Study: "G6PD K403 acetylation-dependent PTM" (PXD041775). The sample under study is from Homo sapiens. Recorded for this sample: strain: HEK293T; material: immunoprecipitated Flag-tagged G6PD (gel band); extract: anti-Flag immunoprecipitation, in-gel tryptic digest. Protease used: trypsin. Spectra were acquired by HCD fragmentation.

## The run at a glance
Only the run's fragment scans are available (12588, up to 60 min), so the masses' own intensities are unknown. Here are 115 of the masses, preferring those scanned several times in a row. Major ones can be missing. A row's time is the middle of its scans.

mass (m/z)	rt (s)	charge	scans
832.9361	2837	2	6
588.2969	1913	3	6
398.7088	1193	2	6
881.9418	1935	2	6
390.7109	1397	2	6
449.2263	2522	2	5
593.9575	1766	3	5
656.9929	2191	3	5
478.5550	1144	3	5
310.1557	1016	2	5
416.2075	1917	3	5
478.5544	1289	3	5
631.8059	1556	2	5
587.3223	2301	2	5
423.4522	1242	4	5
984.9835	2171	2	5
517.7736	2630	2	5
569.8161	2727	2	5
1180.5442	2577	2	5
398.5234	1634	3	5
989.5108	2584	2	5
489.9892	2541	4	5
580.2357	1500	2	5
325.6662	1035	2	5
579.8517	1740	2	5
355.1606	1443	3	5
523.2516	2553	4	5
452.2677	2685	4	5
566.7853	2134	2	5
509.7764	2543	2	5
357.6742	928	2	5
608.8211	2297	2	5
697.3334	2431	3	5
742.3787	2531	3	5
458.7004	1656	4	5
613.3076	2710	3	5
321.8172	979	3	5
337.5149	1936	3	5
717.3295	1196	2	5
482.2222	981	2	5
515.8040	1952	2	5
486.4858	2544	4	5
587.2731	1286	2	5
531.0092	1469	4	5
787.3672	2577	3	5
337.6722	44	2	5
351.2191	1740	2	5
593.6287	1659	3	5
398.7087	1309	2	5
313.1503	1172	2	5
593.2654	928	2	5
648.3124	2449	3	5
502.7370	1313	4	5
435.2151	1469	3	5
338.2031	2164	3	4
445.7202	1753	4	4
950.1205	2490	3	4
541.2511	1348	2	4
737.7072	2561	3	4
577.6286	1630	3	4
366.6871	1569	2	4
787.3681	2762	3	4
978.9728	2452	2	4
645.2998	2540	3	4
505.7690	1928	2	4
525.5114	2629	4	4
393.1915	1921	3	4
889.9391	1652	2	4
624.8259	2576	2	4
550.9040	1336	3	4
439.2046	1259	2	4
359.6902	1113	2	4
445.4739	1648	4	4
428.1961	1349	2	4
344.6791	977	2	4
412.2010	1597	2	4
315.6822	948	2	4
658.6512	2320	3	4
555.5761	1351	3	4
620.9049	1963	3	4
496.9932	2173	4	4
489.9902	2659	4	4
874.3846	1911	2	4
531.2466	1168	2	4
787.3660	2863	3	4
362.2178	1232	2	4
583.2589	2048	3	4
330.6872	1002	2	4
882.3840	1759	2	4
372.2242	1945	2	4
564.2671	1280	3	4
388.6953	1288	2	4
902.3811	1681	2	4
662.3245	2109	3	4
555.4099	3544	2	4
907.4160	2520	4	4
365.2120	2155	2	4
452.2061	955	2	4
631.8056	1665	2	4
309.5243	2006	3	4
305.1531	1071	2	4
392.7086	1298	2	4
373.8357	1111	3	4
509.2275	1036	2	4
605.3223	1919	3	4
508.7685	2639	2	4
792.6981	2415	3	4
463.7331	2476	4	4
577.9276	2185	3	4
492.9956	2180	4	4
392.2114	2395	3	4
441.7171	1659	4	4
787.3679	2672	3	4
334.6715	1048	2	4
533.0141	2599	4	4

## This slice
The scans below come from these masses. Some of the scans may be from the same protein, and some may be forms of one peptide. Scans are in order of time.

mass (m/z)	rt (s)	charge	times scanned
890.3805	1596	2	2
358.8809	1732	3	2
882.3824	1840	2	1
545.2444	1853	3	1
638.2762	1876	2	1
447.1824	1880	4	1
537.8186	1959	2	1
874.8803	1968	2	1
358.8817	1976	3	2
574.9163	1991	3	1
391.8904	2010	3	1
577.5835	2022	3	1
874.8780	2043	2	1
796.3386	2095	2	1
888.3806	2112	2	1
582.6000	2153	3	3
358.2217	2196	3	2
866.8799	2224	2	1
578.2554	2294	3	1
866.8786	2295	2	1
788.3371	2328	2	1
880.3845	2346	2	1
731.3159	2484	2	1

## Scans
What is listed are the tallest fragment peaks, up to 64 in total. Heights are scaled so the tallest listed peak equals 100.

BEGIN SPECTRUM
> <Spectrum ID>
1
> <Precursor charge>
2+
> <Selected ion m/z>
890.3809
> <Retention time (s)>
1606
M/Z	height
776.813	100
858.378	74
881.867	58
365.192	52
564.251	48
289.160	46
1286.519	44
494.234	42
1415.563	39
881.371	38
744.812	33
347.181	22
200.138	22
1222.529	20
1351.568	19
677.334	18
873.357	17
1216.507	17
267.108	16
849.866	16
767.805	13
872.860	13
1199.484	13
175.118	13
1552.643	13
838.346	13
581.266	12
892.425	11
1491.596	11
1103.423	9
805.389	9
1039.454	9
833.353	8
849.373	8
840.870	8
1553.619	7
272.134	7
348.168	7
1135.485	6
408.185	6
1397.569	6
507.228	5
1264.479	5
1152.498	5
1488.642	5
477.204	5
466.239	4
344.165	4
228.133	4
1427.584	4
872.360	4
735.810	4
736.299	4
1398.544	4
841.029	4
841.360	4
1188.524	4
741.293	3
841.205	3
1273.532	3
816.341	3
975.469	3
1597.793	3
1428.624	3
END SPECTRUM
Explained peaks: 175.118 = y1 | 200.138 = a2 | 228.133 = b2 | 267.108 = int HE | 272.134 = y2-17 | 289.160 = y2 | 347.181 = b3-18 | 348.168 = b3-17 | 365.192 = b3 | 466.239 = a4 | 477.204 = b4-17 | 494.234 = b4 | 507.228 = y3 | 564.251 = y4 | 581.266 = b5 | 677.334 = y5 | 741.293 = b6 | 744.812 = y12-64^2 | 767.805 = y12-18^2 | 776.813 = y12^2 | 805.389 = y6 | 833.353 = y13^2 | 858.378 = parent-64^2 | 881.371 = parent-18^2 | 881.867 = parent-17^2 | 892.425 = y7 | 1039.454 = y8 | 1103.423 = b9 | 1135.485 = y9-64 | 1152.498 = b10-64 | 1199.484 = y9 | 1216.507 = b10 | 1222.529 = y10-64 | 1273.532 = b11 | 1286.519 = y10 | 1351.568 = y11-64 | 1398.544 = y11-17 | 1415.563 = y11 | 1491.596 = b12
Best match: NIHESC[Carbamidomethyl]M[Oxidation]SQIGW[Dioxidation]NR - probable

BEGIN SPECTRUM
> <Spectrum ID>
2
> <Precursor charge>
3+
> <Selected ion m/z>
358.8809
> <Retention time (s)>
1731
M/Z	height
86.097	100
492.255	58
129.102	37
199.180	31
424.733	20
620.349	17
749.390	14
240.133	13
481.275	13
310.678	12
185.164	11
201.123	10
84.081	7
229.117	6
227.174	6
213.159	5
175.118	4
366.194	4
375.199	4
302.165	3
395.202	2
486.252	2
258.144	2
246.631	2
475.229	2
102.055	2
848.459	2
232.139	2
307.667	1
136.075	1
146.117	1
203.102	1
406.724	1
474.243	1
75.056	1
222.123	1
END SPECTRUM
Explained peaks: 84.081 = Imm-K-17 | 86.097 = Imm-L/I | 102.055 = Imm-E | 175.118 = y1 | 185.164 = int IV-28 | 199.180 = a2 | 201.123 = int VE-28 | 213.159 = int IV | 227.174 = b2 | 229.117 = int VE | 232.139 = y2 | 240.133 = int EK-18 | 246.631 = y4^2 | 258.144 = int EK | 302.165 = y5-17^2 | 310.678 = y5^2 | 366.194 = y6-18^2 | 375.199 = y6^2 | 424.733 = y7^2 | 474.243 = y4-18 | 475.229 = y4-17 | 481.275 = y8^2 | 492.255 = y4 | 620.349 = y5 | 749.390 = y6 | 848.459 = y7
Best match: IIVEKP[Oxidation]FGR - possible

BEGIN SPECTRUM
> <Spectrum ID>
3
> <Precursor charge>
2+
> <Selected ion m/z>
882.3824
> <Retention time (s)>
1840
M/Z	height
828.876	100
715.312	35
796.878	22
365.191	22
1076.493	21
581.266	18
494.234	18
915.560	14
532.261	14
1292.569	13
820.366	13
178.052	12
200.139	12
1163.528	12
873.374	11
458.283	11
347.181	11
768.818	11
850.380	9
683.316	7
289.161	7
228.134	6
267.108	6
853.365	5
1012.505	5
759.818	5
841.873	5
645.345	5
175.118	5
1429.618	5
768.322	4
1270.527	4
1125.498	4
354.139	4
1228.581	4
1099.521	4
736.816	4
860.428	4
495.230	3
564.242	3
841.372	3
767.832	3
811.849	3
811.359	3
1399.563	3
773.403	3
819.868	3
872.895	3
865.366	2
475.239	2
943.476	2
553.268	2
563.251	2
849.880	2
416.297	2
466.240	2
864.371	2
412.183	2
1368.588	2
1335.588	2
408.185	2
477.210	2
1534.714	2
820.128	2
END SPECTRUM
Relative to scan 1, the neutral mass is about 16.00 Da lighter. Recurring here: scan 1's b2, b3, b4, b5, y1 and y2. Moved by the same mass, divided by the ion's charge: that scan's y10 to 1270.527, y11 to 1399.563, y12^2 to 768.818.
Explained peaks: 175.118 = y1 | 200.139 = a2 | 228.134 = b2 | 289.161 = y2 | 347.181 = b3-18 | 354.139 = int HES | 365.191 = b3 | 466.240 = a4 | 475.239 = y3 | 477.210 = b4-17 | 494.234 = b4 | 532.261 = y4 | 553.268 = a5 | 563.251 = b5-18 | 564.242 = b5-17 | 581.266 = b5 | 645.345 = y5 | 759.818 = y12-18^2 | 768.818 = y12^2 | 773.403 = y6 | 860.428 = y7 | 873.374 = parent-18^2 | 1270.527 = y10 | 1399.563 = y11
Best match: NIHESC[Carbamidomethyl]M[Dioxidation]SQIGWNR - probable

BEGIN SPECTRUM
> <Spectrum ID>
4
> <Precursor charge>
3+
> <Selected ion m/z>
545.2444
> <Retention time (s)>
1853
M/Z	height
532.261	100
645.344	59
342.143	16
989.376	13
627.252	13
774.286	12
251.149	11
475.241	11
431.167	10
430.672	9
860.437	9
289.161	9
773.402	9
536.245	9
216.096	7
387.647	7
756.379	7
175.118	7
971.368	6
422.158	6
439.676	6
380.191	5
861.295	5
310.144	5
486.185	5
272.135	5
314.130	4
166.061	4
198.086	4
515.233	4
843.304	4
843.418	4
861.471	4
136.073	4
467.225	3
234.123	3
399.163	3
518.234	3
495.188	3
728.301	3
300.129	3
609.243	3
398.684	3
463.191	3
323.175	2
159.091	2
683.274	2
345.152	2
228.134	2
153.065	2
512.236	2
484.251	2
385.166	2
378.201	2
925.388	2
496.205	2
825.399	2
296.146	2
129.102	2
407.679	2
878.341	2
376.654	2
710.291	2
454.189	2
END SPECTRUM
Relative to scan 3, this peptide measures about 130.04 Da lighter. Shared peaks include scan 3's y1, y2, y3, y4, y5, y6 and y7.
Explained peaks: 159.091 = Imm-W | 175.118 = y1 | 198.086 = int SQ-18 | 216.096 = int SQ | 251.149 = b2 | 272.135 = y2-17 | 289.161 = y2 | 314.130 = b5^2 | 323.175 = y5^2 | 380.191 = b3 | 387.647 = b6^2 | 422.158 = b7-18^2 | 431.167 = b7^2 | 467.225 = b4 | 475.241 = y3 | 486.185 = b8-18^2 | 495.188 = b8^2 | 515.233 = y4-17 | 532.261 = y4 | 609.243 = b5-18 | 627.252 = b5 | 645.344 = y5 | 710.291 = b6-64 | 756.379 = y6-17 | 773.402 = y6 | 774.286 = b6 | 843.304 = b7-18 | 860.437 = y7 | 971.368 = b8-18 | 989.376 = b8
Best match: IHESC[Carbamidomethyl]M[Oxidation]SQIGWNR - confident

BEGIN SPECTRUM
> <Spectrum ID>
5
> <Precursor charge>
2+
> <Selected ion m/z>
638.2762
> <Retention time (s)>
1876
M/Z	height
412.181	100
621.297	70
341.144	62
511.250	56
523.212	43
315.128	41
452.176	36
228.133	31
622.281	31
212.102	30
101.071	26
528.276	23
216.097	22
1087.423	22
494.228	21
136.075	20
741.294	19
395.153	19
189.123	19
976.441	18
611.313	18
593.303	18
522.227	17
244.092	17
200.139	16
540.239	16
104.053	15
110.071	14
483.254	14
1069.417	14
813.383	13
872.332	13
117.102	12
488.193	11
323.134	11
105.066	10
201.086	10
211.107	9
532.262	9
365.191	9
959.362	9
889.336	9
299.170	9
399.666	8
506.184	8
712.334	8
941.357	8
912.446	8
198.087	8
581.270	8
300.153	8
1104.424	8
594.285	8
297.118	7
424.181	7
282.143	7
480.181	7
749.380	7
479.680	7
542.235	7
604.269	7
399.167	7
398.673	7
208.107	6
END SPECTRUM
Against scan 3, the neutral mass is about 488.21 Da lighter. The peaks in common include scan 3's b2, b3, b4 and b5.
Explained peaks: 101.071 = Imm-Q | 104.053 = Imm-M | 110.071 = Imm-H | 189.123 = y2 | 200.139 = a2 | 211.107 = b2-17 | 228.133 = b2 | 299.170 = y3-18 | 300.153 = y3-17 | 365.191 = b3 | 480.181 = b8^2 | 494.228 = b4 | 581.270 = b5 | 741.294 = b6 | 872.332 = b7 | 941.357 = b8-18 | 959.362 = b8 | 1069.417 = b9-18 | 1087.423 = b9
Best match: NIHESC[Carbamidomethyl]MSQIG - confident

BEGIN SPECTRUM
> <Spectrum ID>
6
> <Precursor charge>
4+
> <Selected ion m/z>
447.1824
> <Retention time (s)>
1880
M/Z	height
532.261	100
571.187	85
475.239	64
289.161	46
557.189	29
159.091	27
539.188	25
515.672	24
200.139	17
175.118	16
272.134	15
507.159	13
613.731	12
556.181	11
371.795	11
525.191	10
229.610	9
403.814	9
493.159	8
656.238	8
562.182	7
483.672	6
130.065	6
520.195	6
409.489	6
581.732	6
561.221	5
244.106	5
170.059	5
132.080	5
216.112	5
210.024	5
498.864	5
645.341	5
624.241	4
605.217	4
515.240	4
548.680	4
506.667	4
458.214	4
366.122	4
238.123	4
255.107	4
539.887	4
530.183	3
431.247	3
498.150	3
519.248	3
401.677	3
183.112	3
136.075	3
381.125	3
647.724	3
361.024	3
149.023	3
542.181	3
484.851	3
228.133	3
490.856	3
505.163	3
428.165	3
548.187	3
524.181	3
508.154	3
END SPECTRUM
Relative to scan 1, the neutral mass is about 5.95 Da heavier. Shared peaks include scan 1's b2, y1 and y2.
Explained peaks: 159.091 = Imm-W | 175.118 = y1 | 200.139 = a2 | 216.112 = int GW-28 | 228.133 = b2 | 229.610 = y3-17^2 | 238.123 = y3^2 | 244.106 = int GW | 272.134 = y2-17 | 289.161 = y2 | 458.214 = y3-17 | 475.239 = y3 | 498.150 = b8-18^2 | 507.159 = b8^2 | 520.195 = y12^3 | 532.261 = y4 | 562.182 = b9-18^2 | 571.187 = b9^2 | 645.341 = y5 | 647.724 = b11-17^2 | 656.238 = b11^2
Best match: NIHESC[Carbamidomethyl]M[Oxidation]SQIGWNR and a calcium ion in place of two protons (+37.947 Da), position not fixed by the fragments - probable

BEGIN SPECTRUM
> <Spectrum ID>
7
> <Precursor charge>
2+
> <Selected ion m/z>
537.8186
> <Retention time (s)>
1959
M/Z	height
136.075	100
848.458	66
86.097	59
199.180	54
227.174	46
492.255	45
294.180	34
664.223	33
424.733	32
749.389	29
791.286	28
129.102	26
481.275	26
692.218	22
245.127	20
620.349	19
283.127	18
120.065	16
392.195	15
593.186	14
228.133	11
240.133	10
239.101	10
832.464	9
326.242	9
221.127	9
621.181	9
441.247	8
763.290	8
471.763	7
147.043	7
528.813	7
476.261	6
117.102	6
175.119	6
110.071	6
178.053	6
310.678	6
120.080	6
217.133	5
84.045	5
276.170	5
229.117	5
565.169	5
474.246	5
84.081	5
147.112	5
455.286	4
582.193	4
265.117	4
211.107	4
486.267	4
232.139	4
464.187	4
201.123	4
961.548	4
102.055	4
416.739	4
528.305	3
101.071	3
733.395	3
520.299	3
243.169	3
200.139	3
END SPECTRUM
Explained peaks: 84.045 = Imm-E-18 | 84.081 = Imm-K-17 | 86.097 = Imm-L/I | 102.055 = Imm-E | 120.080 = Imm-F | 175.119 = y1 | 199.180 = a2 | 201.123 = int VE-28 | 211.107 = int VE-18 | 227.174 = b2 | 229.117 = int VE | 232.139 = y2 | 310.678 = y5^2 | 326.242 = b3 | 424.733 = y7^2 | 455.286 = b4 | 474.246 = y4-18 | 481.275 = y8^2 | 492.255 = y4 | 528.813 = parent-18^2 | 620.349 = y5 | 749.389 = y6 | 848.458 = y7 | 961.548 = y8
Best match: IIVEKP[Oxidation]FGR - likely

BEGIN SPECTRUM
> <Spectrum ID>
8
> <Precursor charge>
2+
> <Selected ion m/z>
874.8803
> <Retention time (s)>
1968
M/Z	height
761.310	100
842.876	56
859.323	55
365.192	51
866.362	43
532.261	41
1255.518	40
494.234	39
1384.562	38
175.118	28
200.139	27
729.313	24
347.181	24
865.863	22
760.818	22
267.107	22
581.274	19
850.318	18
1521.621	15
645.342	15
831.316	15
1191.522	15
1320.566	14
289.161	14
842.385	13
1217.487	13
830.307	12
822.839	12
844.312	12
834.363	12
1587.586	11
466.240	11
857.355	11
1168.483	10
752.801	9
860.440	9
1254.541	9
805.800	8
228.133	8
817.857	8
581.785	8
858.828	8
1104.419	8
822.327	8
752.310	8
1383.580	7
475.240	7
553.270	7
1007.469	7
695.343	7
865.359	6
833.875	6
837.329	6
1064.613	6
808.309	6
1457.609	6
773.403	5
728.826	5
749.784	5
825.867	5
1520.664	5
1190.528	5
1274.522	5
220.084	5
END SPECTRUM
Relative to scan 1, this peptide measures about 31.00 Da lighter. Recurring here: that scan's b2, b3, b4, y1 and y2. Shifted by that mass, divided by the ion's charge: scan 1's y9 to 1168.483, y10 to 1255.518, y11 to 1384.562, y12^2 to 761.310, y13^2 to 817.857.
Explained peaks: 175.118 = y1 | 200.139 = a2 | 228.133 = b2 | 267.107 = int HE | 289.161 = y2 | 347.181 = b3-18 | 365.192 = b3 | 466.240 = a4 | 475.240 = y3 | 494.234 = b4 | 532.261 = y4 | 645.342 = y5 | 729.313 = y12-64^2 | 752.310 = y12-18^2 | 752.801 = y12-17^2 | 761.310 = y12^2 | 817.857 = y13^2 | 842.876 = parent-64^2 | 865.863 = parent-18^2 | 866.362 = parent-17^2 | 1168.483 = y9 | 1191.522 = y10-64 | 1217.487 = b10 | 1255.518 = y10 | 1274.522 = b11 | 1320.566 = y11-64 | 1384.562 = y11 | 1457.609 = y12-64 | 1521.621 = y12
Best match: NIHESC[Carbamidomethyl]M[Oxidation]SQ[Deamidated]IGWNR - possible

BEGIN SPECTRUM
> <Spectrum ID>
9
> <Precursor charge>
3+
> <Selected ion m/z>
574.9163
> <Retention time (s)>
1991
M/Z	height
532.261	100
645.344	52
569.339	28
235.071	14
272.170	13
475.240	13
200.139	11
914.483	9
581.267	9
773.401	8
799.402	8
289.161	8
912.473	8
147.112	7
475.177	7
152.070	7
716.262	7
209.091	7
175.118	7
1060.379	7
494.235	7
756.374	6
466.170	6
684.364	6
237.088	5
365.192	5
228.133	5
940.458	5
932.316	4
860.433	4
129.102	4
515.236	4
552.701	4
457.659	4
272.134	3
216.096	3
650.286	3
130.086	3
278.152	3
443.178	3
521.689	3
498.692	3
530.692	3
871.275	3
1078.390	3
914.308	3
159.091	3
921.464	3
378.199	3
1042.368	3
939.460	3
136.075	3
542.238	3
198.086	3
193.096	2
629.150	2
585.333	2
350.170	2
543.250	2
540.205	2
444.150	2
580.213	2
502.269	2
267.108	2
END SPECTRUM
Against scan 3, this peptide measures about 41.02 Da lighter. Recurring here: scan 3's b5, y1, y2, y3, y4, y5, y6 and y7.
Explained peaks: 159.091 = Imm-W | 175.118 = y1 | 198.086 = int SQ-18 | 200.139 = a2 | 216.096 = int SQ | 228.133 = b2 | 267.108 = int HE | 272.134 = y2-17 | 289.161 = y2 | 365.192 = b3 | 475.240 = y3 | 494.235 = b4 | 515.236 = y4-17 | 530.692 = b9-18^2 | 532.261 = y4 | 581.267 = b5 | 645.344 = y5 | 756.374 = y6-17 | 773.401 = y6 | 860.433 = y7 | 932.316 = b8-18 | 1060.379 = b9-18 | 1078.390 = b9
Best match: NIHESC[Trioxidation]MSQIGWNR - probable

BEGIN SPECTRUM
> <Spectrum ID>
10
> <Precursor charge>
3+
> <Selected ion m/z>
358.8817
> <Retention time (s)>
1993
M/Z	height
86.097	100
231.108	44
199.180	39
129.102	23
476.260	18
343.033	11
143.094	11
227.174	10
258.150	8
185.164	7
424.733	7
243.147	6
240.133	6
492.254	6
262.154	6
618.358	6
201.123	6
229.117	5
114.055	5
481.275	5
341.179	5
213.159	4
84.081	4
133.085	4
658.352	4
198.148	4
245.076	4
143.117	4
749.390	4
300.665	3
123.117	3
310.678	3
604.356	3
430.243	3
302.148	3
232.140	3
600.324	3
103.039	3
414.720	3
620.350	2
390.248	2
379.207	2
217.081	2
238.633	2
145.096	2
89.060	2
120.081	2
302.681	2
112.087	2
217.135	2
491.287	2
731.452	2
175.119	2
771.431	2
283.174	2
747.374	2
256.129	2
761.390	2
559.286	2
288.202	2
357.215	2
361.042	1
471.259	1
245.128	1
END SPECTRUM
Explained peaks: 84.081 = Imm-K-17 | 86.097 = Imm-L/I | 112.087 = Imm-R-17 | 120.081 = Imm-F | 175.119 = y1 | 185.164 = int IV-28 | 199.180 = a2 | 201.123 = int VE-28 | 213.159 = int IV | 227.174 = b2 | 229.117 = int VE | 232.140 = y2 | 310.678 = y5^2 | 379.207 = y3 | 424.733 = y7^2 | 481.275 = y8^2 | 492.254 = y4 | 620.350 = y5 | 749.390 = y6
Best match: IIVEKP[Oxidation]FGR - unlikely

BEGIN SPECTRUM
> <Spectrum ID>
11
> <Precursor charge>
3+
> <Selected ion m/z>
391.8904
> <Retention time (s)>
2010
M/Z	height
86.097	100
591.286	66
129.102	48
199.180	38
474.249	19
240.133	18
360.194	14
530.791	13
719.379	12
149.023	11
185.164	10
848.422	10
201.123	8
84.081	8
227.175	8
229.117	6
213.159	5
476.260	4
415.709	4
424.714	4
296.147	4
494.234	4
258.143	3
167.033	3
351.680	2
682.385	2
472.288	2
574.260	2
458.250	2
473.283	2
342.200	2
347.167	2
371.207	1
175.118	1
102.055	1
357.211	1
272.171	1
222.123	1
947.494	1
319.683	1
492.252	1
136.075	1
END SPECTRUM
Explained peaks: 84.081 = Imm-K-17 | 86.097 = Imm-L/I | 102.055 = Imm-E | 185.164 = int IV-28 | 199.180 = a2 | 201.123 = int VE-28 | 213.159 = int IV | 227.175 = b2 | 229.117 = int VE | 240.133 = int EK-18 | 258.143 = int EK | 296.147 = y5^2 | 342.200 = int IVE | 347.167 = y3 | 351.680 = y6-17^2 | 357.211 = int VEK | 360.194 = y6^2 | 415.709 = y7-18^2 | 424.714 = y7^2 | 458.250 = int PFGR | 474.249 = y8^2 | 494.234 = y4 | 530.791 = y9^2 | 574.260 = y5-17 | 591.286 = y5 | 719.379 = y6 | 848.422 = y7 | 947.494 = y8
Best match: IIVEKPFGRD - probable

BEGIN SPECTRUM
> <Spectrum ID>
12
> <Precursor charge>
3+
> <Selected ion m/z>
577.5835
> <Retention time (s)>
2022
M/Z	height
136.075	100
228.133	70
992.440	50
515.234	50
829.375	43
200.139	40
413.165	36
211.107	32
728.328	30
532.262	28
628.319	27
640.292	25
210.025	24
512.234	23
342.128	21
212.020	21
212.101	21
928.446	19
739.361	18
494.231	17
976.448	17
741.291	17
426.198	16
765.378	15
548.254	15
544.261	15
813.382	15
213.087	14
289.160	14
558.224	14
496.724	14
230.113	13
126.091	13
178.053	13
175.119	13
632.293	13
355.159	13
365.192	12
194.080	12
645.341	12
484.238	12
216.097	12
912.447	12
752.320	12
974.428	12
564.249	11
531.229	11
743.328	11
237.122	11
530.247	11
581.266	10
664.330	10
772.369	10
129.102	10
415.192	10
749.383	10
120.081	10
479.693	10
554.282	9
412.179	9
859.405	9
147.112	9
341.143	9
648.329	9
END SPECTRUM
Explained peaks: -
Best match: not identified

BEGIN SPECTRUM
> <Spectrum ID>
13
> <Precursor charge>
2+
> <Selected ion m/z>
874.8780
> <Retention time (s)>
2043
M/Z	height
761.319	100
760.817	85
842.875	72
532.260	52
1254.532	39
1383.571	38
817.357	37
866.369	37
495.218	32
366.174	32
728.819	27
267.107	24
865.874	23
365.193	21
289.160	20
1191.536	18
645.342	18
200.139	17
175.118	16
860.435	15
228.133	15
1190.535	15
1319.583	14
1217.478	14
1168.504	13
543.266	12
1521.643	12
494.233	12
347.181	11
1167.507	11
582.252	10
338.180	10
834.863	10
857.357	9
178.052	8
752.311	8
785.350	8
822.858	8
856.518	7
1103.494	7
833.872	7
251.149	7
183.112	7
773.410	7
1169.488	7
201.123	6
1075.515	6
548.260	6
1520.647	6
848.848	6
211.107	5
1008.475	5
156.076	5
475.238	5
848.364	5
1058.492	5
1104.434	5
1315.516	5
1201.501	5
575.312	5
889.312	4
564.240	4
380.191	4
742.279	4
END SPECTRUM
Against scan 6, this peptide measures about 36.96 Da lighter. Recurring here: scan 6's y1, y2, y3, y4 and y5.
Explained peaks: 175.118 = y1 | 201.123 = a2 | 211.107 = b2-18 | 251.149 = int IH | 267.107 = int HE | 289.160 = y2 | 338.180 = a3 | 366.174 = b3 | 380.191 = int IHE | 475.238 = y3 | 495.218 = b4 | 532.260 = y4 | 564.240 = b5-18 | 582.252 = b5 | 645.342 = y5 | 728.819 = y12-64^2 | 742.279 = b6 | 752.311 = y12-17^2 | 760.817 = y12^2 | 761.319 = y12^2 M+1 | 773.410 = y6 | 817.357 = y13^2 | 842.875 = parent-64^2 | 860.435 = y7 | 865.874 = parent-18^2 | 866.369 = parent-17^2 | 889.312 = b7 | 1103.494 = y9-64 | 1167.507 = y9 | 1168.504 = y9 M+1 | 1190.535 = y10-64 | 1191.536 = y10-64 M+1 | 1217.478 = b10 | 1254.532 = y10 | 1383.571 = y11 | 1520.647 = y12
Best match: N[Deamidated]IHESC[Carbamidomethyl]M[Oxidation]SQIGWNR - probable

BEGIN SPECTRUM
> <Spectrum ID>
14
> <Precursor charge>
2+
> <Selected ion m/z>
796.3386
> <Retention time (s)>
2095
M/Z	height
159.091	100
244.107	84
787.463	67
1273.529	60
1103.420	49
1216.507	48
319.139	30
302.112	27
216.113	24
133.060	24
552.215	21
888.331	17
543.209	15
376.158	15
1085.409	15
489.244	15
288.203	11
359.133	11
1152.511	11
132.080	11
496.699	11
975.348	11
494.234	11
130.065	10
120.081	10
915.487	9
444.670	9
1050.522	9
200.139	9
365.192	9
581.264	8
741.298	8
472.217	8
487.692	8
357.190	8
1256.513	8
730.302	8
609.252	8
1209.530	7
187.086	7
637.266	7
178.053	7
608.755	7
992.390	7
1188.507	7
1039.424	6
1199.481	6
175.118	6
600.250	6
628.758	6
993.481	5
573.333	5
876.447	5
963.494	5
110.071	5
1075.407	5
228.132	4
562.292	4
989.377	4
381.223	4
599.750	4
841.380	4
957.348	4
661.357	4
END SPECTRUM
Against scan 1, this peptide measures about 188.08 Da lighter. Recurring here: that scan's b2, b3, b4, b5, b6, b9, b10 and b11. Moved by the same mass: that scan's y3 to 319.139 (y2 here), y4 to 376.158 (y3 here), y5 to 489.244 (y4 here).
Explained peaks: 110.071 = Imm-H | 133.060 = y1 | 159.091 = Imm-W | 200.139 = a2 | 216.113 = int GW-28 | 228.132 = b2 | 244.107 = int GW | 302.112 = y2-17 | 319.139 = y2 | 357.190 = int IGW | 359.133 = y3-17 | 365.192 = b3 | 376.158 = y3 | 444.670 = b7^2 | 472.217 = y4-17 | 489.244 = y4 | 494.234 = b4 | 543.209 = b9-18^2 | 552.215 = b9^2 | 581.264 = b5 | 599.750 = b10-18^2 | 600.250 = b10-18^2 M+1 | 608.755 = b10^2 | 609.252 = b10^2 M+1 | 628.758 = b11-17^2 | 637.266 = b11^2 | 730.302 = b12^2 | 741.298 = b6 | 888.331 = b7 | 957.348 = b8-18 | 1039.424 = b9-64 | 1085.409 = b9-18 | 1103.420 = b9 | 1152.511 = b10-64 | 1188.507 = a10 | 1199.481 = b10-17 | 1209.530 = b11-64 | 1216.507 = b10 | 1273.529 = b11
Best match: NIHESC[Carbamidomethyl]M[Oxidation]SQIGWN - confident

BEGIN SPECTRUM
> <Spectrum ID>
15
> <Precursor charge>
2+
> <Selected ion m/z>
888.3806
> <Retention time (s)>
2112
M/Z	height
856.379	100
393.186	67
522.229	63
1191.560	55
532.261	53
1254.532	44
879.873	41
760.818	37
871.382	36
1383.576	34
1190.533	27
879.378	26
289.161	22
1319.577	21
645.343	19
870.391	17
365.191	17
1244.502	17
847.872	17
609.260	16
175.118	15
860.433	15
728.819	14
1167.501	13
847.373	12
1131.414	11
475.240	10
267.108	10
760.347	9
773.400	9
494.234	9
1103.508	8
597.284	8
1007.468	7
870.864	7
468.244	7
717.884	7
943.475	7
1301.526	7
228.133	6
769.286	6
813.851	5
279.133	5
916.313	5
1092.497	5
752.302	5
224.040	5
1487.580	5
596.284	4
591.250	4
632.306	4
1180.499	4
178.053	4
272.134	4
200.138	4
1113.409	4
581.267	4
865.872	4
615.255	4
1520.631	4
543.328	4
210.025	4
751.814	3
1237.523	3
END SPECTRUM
Compared with scan 6, this peptide measures about 9.95 Da lighter. Shared peaks include that scan's y1, y2, y3, y4 and y5.
Explained peaks: 175.118 = y1 | 228.133 = a2 | 267.108 = int HE | 272.134 = y2-17 | 289.161 = y2 | 365.191 = a3 | 393.186 = b3 | 475.240 = y3 | 494.234 = a4 | 522.229 = b4 | 532.261 = y4 | 581.267 = a5 | 591.250 = b5-18 | 609.260 = b5 | 645.343 = y5 | 728.819 = y12-64^2 | 751.814 = y12-18^2 | 752.302 = y12-17^2 | 760.818 = y12^2 | 769.286 = b6 | 773.400 = y6 | 856.379 = parent-64^2 | 860.433 = y7 | 879.378 = parent-18^2 | 879.873 = parent-17^2 | 943.475 = y8-64 | 1007.468 = y8 | 1103.508 = y9-64 | 1113.409 = b9-18 | 1131.414 = b9 | 1167.501 = y9 | 1180.499 = b10-64 | 1190.533 = y10-64 | 1237.523 = b11-64 | 1244.502 = b10 | 1254.532 = y10 | 1301.526 = b11 | 1319.577 = y11-64 | 1383.576 = y11 | 1520.631 = y12
Best match: [Formyl]-NIHESC[Carbamidomethyl]M[Oxidation]SQIGWNR - probable

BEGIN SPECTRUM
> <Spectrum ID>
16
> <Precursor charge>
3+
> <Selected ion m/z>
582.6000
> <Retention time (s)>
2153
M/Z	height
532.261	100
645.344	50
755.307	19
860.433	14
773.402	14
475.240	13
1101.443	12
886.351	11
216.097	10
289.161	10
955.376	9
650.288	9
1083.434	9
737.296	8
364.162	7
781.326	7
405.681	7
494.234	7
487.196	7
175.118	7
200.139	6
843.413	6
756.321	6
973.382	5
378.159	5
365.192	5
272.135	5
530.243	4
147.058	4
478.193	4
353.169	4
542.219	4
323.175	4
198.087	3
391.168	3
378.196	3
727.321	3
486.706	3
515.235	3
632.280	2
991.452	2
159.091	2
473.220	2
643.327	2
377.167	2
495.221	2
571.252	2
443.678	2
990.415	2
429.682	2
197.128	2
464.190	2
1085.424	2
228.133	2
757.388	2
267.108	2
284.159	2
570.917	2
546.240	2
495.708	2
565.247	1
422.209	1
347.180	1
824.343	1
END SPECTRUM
Relative to scan 3, this peptide measures about 17.97 Da lighter. The peaks in common include that scan's b4, y1, y2, y3, y4, y5, y6 and y7.
Explained peaks: 159.091 = Imm-W | 175.118 = y1 | 198.087 = int SQ-18 | 200.139 = a2 | 216.097 = int SQ | 228.133 = b2 | 267.108 = int HE | 272.135 = y2-17 | 289.161 = y2 | 323.175 = y5^2 | 347.180 = b3-18 | 365.192 = b3 | 378.159 = b6^2 | 422.209 = y7-17^2 | 443.678 = b7^2 | 475.240 = y3 | 478.193 = b8-18^2 | 487.196 = b8^2 | 494.234 = b4 | 515.235 = y4-17 | 532.261 = y4 | 542.219 = b9-18^2 | 645.344 = y5 | 727.321 = a6 | 737.296 = b6-18 | 755.307 = b6 | 773.402 = y6 | 843.413 = y7-17 | 860.433 = y7 | 886.351 = b7 | 955.376 = b8-18 | 973.382 = b8 | 1083.434 = b9-18 | 1101.443 = b9
Best match: NIHESC[Propionamide]MSQIGWNR - likely

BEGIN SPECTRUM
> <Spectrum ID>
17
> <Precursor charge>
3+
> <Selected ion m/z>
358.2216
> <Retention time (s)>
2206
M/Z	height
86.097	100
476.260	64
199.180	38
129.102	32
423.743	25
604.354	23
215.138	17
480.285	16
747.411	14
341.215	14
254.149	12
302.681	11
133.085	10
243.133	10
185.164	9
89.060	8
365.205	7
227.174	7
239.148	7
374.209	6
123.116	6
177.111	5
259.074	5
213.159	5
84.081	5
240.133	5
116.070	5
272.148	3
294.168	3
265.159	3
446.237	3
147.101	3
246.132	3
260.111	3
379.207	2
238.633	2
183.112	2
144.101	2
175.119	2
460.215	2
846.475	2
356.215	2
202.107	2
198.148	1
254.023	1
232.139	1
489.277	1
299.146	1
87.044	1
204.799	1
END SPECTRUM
Relative to scan 11, this peptide measures about 101.01 Da lighter. Shared peaks include that scan's b2. Shifted by that mass, divided by the ion's charge: that scan's y7 to 747.411 (y6 here), y7^2 to 374.209 (y6^2 here), y8 to 846.475 (y7 here), y8^2 to 423.743 (y7^2 here), y9^2 to 480.285 (y8^2 here).
Explained peaks: 84.081 = Imm-K-17 | 86.097 = Imm-L/I | 175.119 = y1 | 185.164 = int IV-28 | 199.180 = a2 | 213.159 = int IV | 215.138 = int VE[Methyl]-28 | 227.174 = b2 | 232.139 = y2 | 238.633 = y4^2 | 243.133 = int VE[Methyl] | 294.168 = y5-17^2 | 302.681 = y5^2 | 356.215 = int IVE[Methyl] | 365.205 = y6-18^2 | 374.209 = y6^2 | 379.207 = y3 | 423.743 = y7^2 | 476.260 = y4 | 480.285 = y8^2 | 604.354 = y5 | 747.411 = y6 | 846.475 = y7
Best match: IIVE[Methyl]KPFGR - probable

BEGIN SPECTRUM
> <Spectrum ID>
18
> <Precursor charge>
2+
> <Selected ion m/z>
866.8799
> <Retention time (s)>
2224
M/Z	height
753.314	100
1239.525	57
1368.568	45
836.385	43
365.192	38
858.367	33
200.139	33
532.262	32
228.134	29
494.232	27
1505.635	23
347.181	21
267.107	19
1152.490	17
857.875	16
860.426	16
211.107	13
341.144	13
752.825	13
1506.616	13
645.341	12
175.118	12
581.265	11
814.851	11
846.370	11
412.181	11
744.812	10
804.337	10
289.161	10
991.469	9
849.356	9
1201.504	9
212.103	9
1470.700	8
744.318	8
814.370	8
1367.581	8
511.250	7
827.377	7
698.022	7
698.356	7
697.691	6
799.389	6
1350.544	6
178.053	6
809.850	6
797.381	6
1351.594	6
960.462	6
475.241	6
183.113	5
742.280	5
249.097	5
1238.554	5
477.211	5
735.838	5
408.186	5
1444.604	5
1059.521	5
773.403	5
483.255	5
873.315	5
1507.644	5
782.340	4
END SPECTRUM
Explained peaks: -
Best match: no confident match

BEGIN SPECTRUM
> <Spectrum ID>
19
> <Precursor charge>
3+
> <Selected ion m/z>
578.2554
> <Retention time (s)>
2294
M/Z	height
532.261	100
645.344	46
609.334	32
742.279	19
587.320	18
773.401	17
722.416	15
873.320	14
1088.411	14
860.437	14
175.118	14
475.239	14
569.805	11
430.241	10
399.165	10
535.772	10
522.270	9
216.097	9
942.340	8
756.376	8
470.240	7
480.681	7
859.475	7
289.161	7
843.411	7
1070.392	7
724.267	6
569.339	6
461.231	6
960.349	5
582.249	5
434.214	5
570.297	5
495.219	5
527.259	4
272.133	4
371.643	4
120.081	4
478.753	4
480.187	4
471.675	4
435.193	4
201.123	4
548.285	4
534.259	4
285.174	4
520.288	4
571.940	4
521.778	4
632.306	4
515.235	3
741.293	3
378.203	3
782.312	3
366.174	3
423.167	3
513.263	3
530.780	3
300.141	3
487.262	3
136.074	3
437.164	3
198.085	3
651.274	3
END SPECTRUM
Compared with scan 13, this peptide measures about 16.00 Da lighter. Shared peaks include scan 13's b6, y1, y2, y3, y4, y5, y6 and y7. Shifted by that mass: that scan's b7 to 873.320.
Explained peaks: 175.118 = y1 | 198.085 = int SQ-18 | 201.123 = a2 | 216.097 = int SQ | 272.133 = y2-17 | 289.161 = y2 | 366.174 = b3 | 371.643 = b6^2 | 437.164 = b7^2 | 471.675 = b8-18^2 | 475.239 = y3 | 480.681 = b8^2 | 495.219 = b4 | 515.235 = y4-17 | 532.261 = y4 | 582.249 = b5 | 645.344 = y5 | 724.267 = b6-18 | 742.279 = b6 | 756.376 = y6-17 | 773.401 = y6 | 843.411 = y7-17 | 860.437 = y7 | 873.320 = b7 | 942.340 = b8-18 | 960.349 = b8 | 1070.392 = b9-18 | 1088.411 = b9
Best match: N[Deamidated]IHESC[Carbamidomethyl]MSQIGWNR - confident

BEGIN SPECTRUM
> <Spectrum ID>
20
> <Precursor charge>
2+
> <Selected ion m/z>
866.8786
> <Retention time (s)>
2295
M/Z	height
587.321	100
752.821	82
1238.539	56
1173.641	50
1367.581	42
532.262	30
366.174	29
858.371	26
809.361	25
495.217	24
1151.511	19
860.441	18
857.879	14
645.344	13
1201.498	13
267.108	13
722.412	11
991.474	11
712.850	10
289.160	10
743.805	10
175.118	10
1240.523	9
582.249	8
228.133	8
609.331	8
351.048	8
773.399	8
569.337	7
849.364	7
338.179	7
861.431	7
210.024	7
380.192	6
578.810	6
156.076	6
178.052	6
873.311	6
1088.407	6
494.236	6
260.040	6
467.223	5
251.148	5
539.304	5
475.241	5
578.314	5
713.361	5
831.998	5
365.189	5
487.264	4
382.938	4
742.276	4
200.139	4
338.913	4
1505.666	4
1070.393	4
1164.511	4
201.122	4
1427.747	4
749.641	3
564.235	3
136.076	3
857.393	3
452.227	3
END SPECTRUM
Same neutral mass as scan 19, in a different charge state and at about the same time. Shared peaks include scan 19's b9, y1, y2, y3, y4, y5, y6 and y7.
Explained peaks: 175.118 = y1 | 201.122 = a2 | 251.148 = int IH | 267.108 = int HE | 289.160 = y2 | 338.179 = a3 | 366.174 = b3 | 380.192 = int IHE | 467.223 = a4 | 475.241 = y3 | 495.217 = b4 | 532.262 = y4 | 564.235 = b5-18 | 582.249 = b5 | 645.344 = y5 | 742.276 = b6 | 743.805 = y12-18^2 | 752.821 = y12^2 | 773.399 = y6 | 809.361 = y13^2 | 857.879 = parent-18^2 | 858.371 = parent-17^2 | 860.441 = y7 | 873.311 = b7 | 991.474 = y8 | 1070.393 = b9-18 | 1088.407 = b9 | 1151.511 = y9 | 1201.498 = b10 | 1238.539 = y10 | 1240.523 = b11-18 | 1367.581 = y11
Best match: N[Deamidated]IHESC[Carbamidomethyl]MSQIGWNR - confident

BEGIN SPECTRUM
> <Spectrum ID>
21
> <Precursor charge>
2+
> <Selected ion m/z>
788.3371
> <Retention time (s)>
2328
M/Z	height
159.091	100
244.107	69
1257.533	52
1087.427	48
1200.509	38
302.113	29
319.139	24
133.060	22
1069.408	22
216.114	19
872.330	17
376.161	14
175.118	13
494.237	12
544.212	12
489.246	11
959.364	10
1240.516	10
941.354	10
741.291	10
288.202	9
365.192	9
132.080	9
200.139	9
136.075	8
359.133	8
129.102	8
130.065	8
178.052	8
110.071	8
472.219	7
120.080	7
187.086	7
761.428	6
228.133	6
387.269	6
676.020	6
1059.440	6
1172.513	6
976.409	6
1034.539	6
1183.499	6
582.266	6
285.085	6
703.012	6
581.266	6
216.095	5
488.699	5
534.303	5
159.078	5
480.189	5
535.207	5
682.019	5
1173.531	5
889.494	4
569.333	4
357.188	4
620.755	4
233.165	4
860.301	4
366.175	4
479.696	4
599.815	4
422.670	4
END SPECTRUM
Compared with scan 14, this peptide measures about 16.00 Da lighter. The peaks in common include that scan's b3, b4, b5, b6, y1, y2, y3 and y4. Shifted by that mass, divided by the ion's charge: scan 14's b7 to 872.330, b9 to 1087.427, b9^2 to 544.212, b10 to 1200.509, b11 to 1257.533.
Explained peaks: 110.071 = Imm-H | 133.060 = y1 | 159.091 = Imm-W | 200.139 = a2 | 216.114 = int GW-28 | 228.133 = b2 | 244.107 = int GW | 302.113 = y2-17 | 319.139 = y2 | 357.188 = int IGW | 359.133 = y3-17 | 365.192 = b3 | 376.161 = y3 | 472.219 = y4-17 | 480.189 = b8^2 | 489.246 = y4 | 494.237 = b4 | 535.207 = b9-18^2 | 544.212 = b9^2 | 581.266 = b5 | 620.755 = b11-17^2 | 741.291 = b6 | 872.330 = b7 | 941.354 = b8-18 | 959.364 = b8 | 1069.408 = b9-18 | 1087.427 = b9 | 1172.513 = a10 | 1200.509 = b10 | 1240.516 = b11-17 | 1257.533 = b11
Best match: NIHESC[Carbamidomethyl]MSQIGWN - confident

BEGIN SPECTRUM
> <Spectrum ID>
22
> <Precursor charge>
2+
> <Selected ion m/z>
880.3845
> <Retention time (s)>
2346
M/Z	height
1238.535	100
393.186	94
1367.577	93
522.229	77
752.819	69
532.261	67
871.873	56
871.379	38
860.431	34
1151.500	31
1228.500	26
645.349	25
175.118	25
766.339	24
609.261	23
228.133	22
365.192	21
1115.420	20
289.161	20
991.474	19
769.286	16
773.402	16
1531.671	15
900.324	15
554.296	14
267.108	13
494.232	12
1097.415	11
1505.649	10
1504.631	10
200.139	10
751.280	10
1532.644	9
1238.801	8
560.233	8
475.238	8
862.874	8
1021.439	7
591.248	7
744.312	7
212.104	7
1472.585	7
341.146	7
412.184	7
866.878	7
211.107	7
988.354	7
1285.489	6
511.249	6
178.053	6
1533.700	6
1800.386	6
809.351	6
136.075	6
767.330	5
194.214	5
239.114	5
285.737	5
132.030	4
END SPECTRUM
Against scan 15, the neutral mass is about 15.99 Da lighter. The peaks in common include scan 15's b6, y1, y2, y3, y4, y5, y6 and y7. Shifted by that mass: that scan's b9 to 1115.420, b10 to 1228.500, y8 to 991.474, y9 to 1151.500, y10 to 1238.535.
Explained peaks: 175.118 = y1 | 228.133 = a2 | 239.114 = int HE-28 | 267.108 = int HE | 289.161 = y2 | 365.192 = a3 | 393.186 = b3 | 475.238 = y3 | 494.232 = a4 | 522.229 = b4 | 532.261 = y4 | 591.248 = b5-18 | 609.261 = b5 | 645.349 = y5 | 744.312 = y12-17^2 | 751.280 = b6-18 | 752.819 = y12^2 | 769.286 = b6 | 773.402 = y6 | 860.431 = y7 | 871.379 = parent-18^2 | 871.873 = parent-17^2 | 900.324 = b7 | 991.474 = y8 | 1097.415 = b9-18 | 1115.420 = b9 | 1151.500 = y9 | 1228.500 = b10 | 1238.535 = y10 | 1367.577 = y11 | 1504.631 = y12
Best match: [Formyl]-NIHESC[Carbamidomethyl]MSQIGWNR - probable

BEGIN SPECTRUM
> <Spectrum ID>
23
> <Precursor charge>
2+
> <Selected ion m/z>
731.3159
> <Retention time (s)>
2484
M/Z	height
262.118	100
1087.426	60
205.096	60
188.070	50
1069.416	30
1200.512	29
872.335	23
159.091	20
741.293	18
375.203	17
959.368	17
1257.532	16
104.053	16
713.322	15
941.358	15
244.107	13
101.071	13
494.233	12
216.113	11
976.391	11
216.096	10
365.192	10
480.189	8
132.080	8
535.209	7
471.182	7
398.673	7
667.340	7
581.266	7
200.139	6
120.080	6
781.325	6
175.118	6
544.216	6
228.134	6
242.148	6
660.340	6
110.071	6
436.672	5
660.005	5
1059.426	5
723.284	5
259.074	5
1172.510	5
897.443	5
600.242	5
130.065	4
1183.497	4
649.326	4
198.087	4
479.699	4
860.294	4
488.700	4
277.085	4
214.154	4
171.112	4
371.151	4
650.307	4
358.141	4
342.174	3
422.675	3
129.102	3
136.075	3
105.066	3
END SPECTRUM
Compared with scan 21, this peptide measures about 114.04 Da lighter. Shared peaks include that scan's b6, b7, b8, b8^2, b9, b9^2, b10 and b11. Shifted by that mass: scan 21's y2 to 205.096 (y1 here), y3 to 262.118 (y2 here), y4 to 375.203 (y3 here).
Explained peaks: 101.071 = Imm-Q | 104.053 = Imm-M | 110.071 = Imm-H | 159.091 = Imm-W | 171.112 = int IG | 198.087 = int SQ-18 | 200.139 = a2 | 205.096 = y1 | 214.154 = int QI-28 | 216.096 = int SQ | 228.134 = b2 | 242.148 = int QI | 244.107 = y2-18 | 262.118 = y2 | 365.192 = b3 | 371.151 = b6^2 | 375.203 = y3 | 436.672 = b7^2 | 471.182 = b8-18^2 | 480.189 = b8^2 | 494.233 = b4 | 535.209 = b9-18^2 | 544.216 = b9^2 | 581.266 = b5 | 723.284 = b6-18 | 741.293 = b6 | 872.335 = b7 | 941.358 = b8-18 | 959.368 = b8 | 1059.426 = a9 | 1069.416 = b9-18 | 1087.426 = b9 | 1172.510 = a10 | 1200.512 = b10 | 1257.532 = b11
Best match: NIHESC[Carbamidomethyl]MSQIGW - confident

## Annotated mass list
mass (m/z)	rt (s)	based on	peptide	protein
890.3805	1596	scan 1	NIHESC[Carbamidomethyl]M[Oxidation]SQIGW[Dioxidation]NR	G6PD
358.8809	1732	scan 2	IIVEKP[Oxidation]FGR (uncertain)	G6PD, if the peptide is right
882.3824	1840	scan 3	NIHESC[Carbamidomethyl]M[Dioxidation]SQIGWNR	G6PD
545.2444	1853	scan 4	IHESC[Carbamidomethyl]M[Oxidation]SQIGWNR	G6PD
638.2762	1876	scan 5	NIHESC[Carbamidomethyl]MSQIG	G6PD
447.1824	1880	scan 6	NIHESC[Carbamidomethyl]M[Oxidation]SQIGWNR with a calcium ion in place of two protons (+37.947 Da); the site is not settled	G6PD
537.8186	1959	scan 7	IIVEKP[Oxidation]FGR (uncertain)	G6PD, if the peptide is right
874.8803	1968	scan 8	NIHESC[Carbamidomethyl]M[Oxidation]SQ[Deamidated]IGWNR (uncertain)	G6PD, if the peptide is right
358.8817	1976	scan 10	IIVEKP[Oxidation]FGR (only a guess)	G6PD, if the peptide is right
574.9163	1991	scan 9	NIHESC[Trioxidation]MSQIGWNR	G6PD
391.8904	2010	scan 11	IIVEKPFGRD	G6PD
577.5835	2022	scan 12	unknown	-
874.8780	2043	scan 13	N[Deamidated]IHESC[Carbamidomethyl]M[Oxidation]SQIGWNR	G6PD
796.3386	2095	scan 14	NIHESC[Carbamidomethyl]M[Oxidation]SQIGWN	G6PD
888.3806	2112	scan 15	[Formyl]-NIHESC[Carbamidomethyl]M[Oxidation]SQIGWNR	G6PD
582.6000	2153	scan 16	NIHESC[Propionamide]MSQIGWNR (uncertain)	G6PD, if the peptide is right
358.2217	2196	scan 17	IIVE[Methyl]KPFGR	G6PD
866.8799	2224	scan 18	unknown	-
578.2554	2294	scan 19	N[Deamidated]IHESC[Carbamidomethyl]MSQIGWNR	G6PD
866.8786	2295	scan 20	N[Deamidated]IHESC[Carbamidomethyl]MSQIGWNR	G6PD
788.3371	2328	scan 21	NIHESC[Carbamidomethyl]MSQIGWN	G6PD
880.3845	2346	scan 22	[Formyl]-NIHESC[Carbamidomethyl]MSQIGWNR	G6PD
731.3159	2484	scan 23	NIHESC[Carbamidomethyl]MSQIGW	G6PD

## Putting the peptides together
- Scans 1, 3, 4, 5, 6, 9, 11, 13, 14, 15, 17, 19, 20, 21, 22 and 23: 7 peptides of Glucose-6-phosphate 1-dehydrogenase (G6PD, P11413). These scans cover residues 153-176 of its 515 residues. Scans 2, 7, 8, 10 and 16 may belong here too.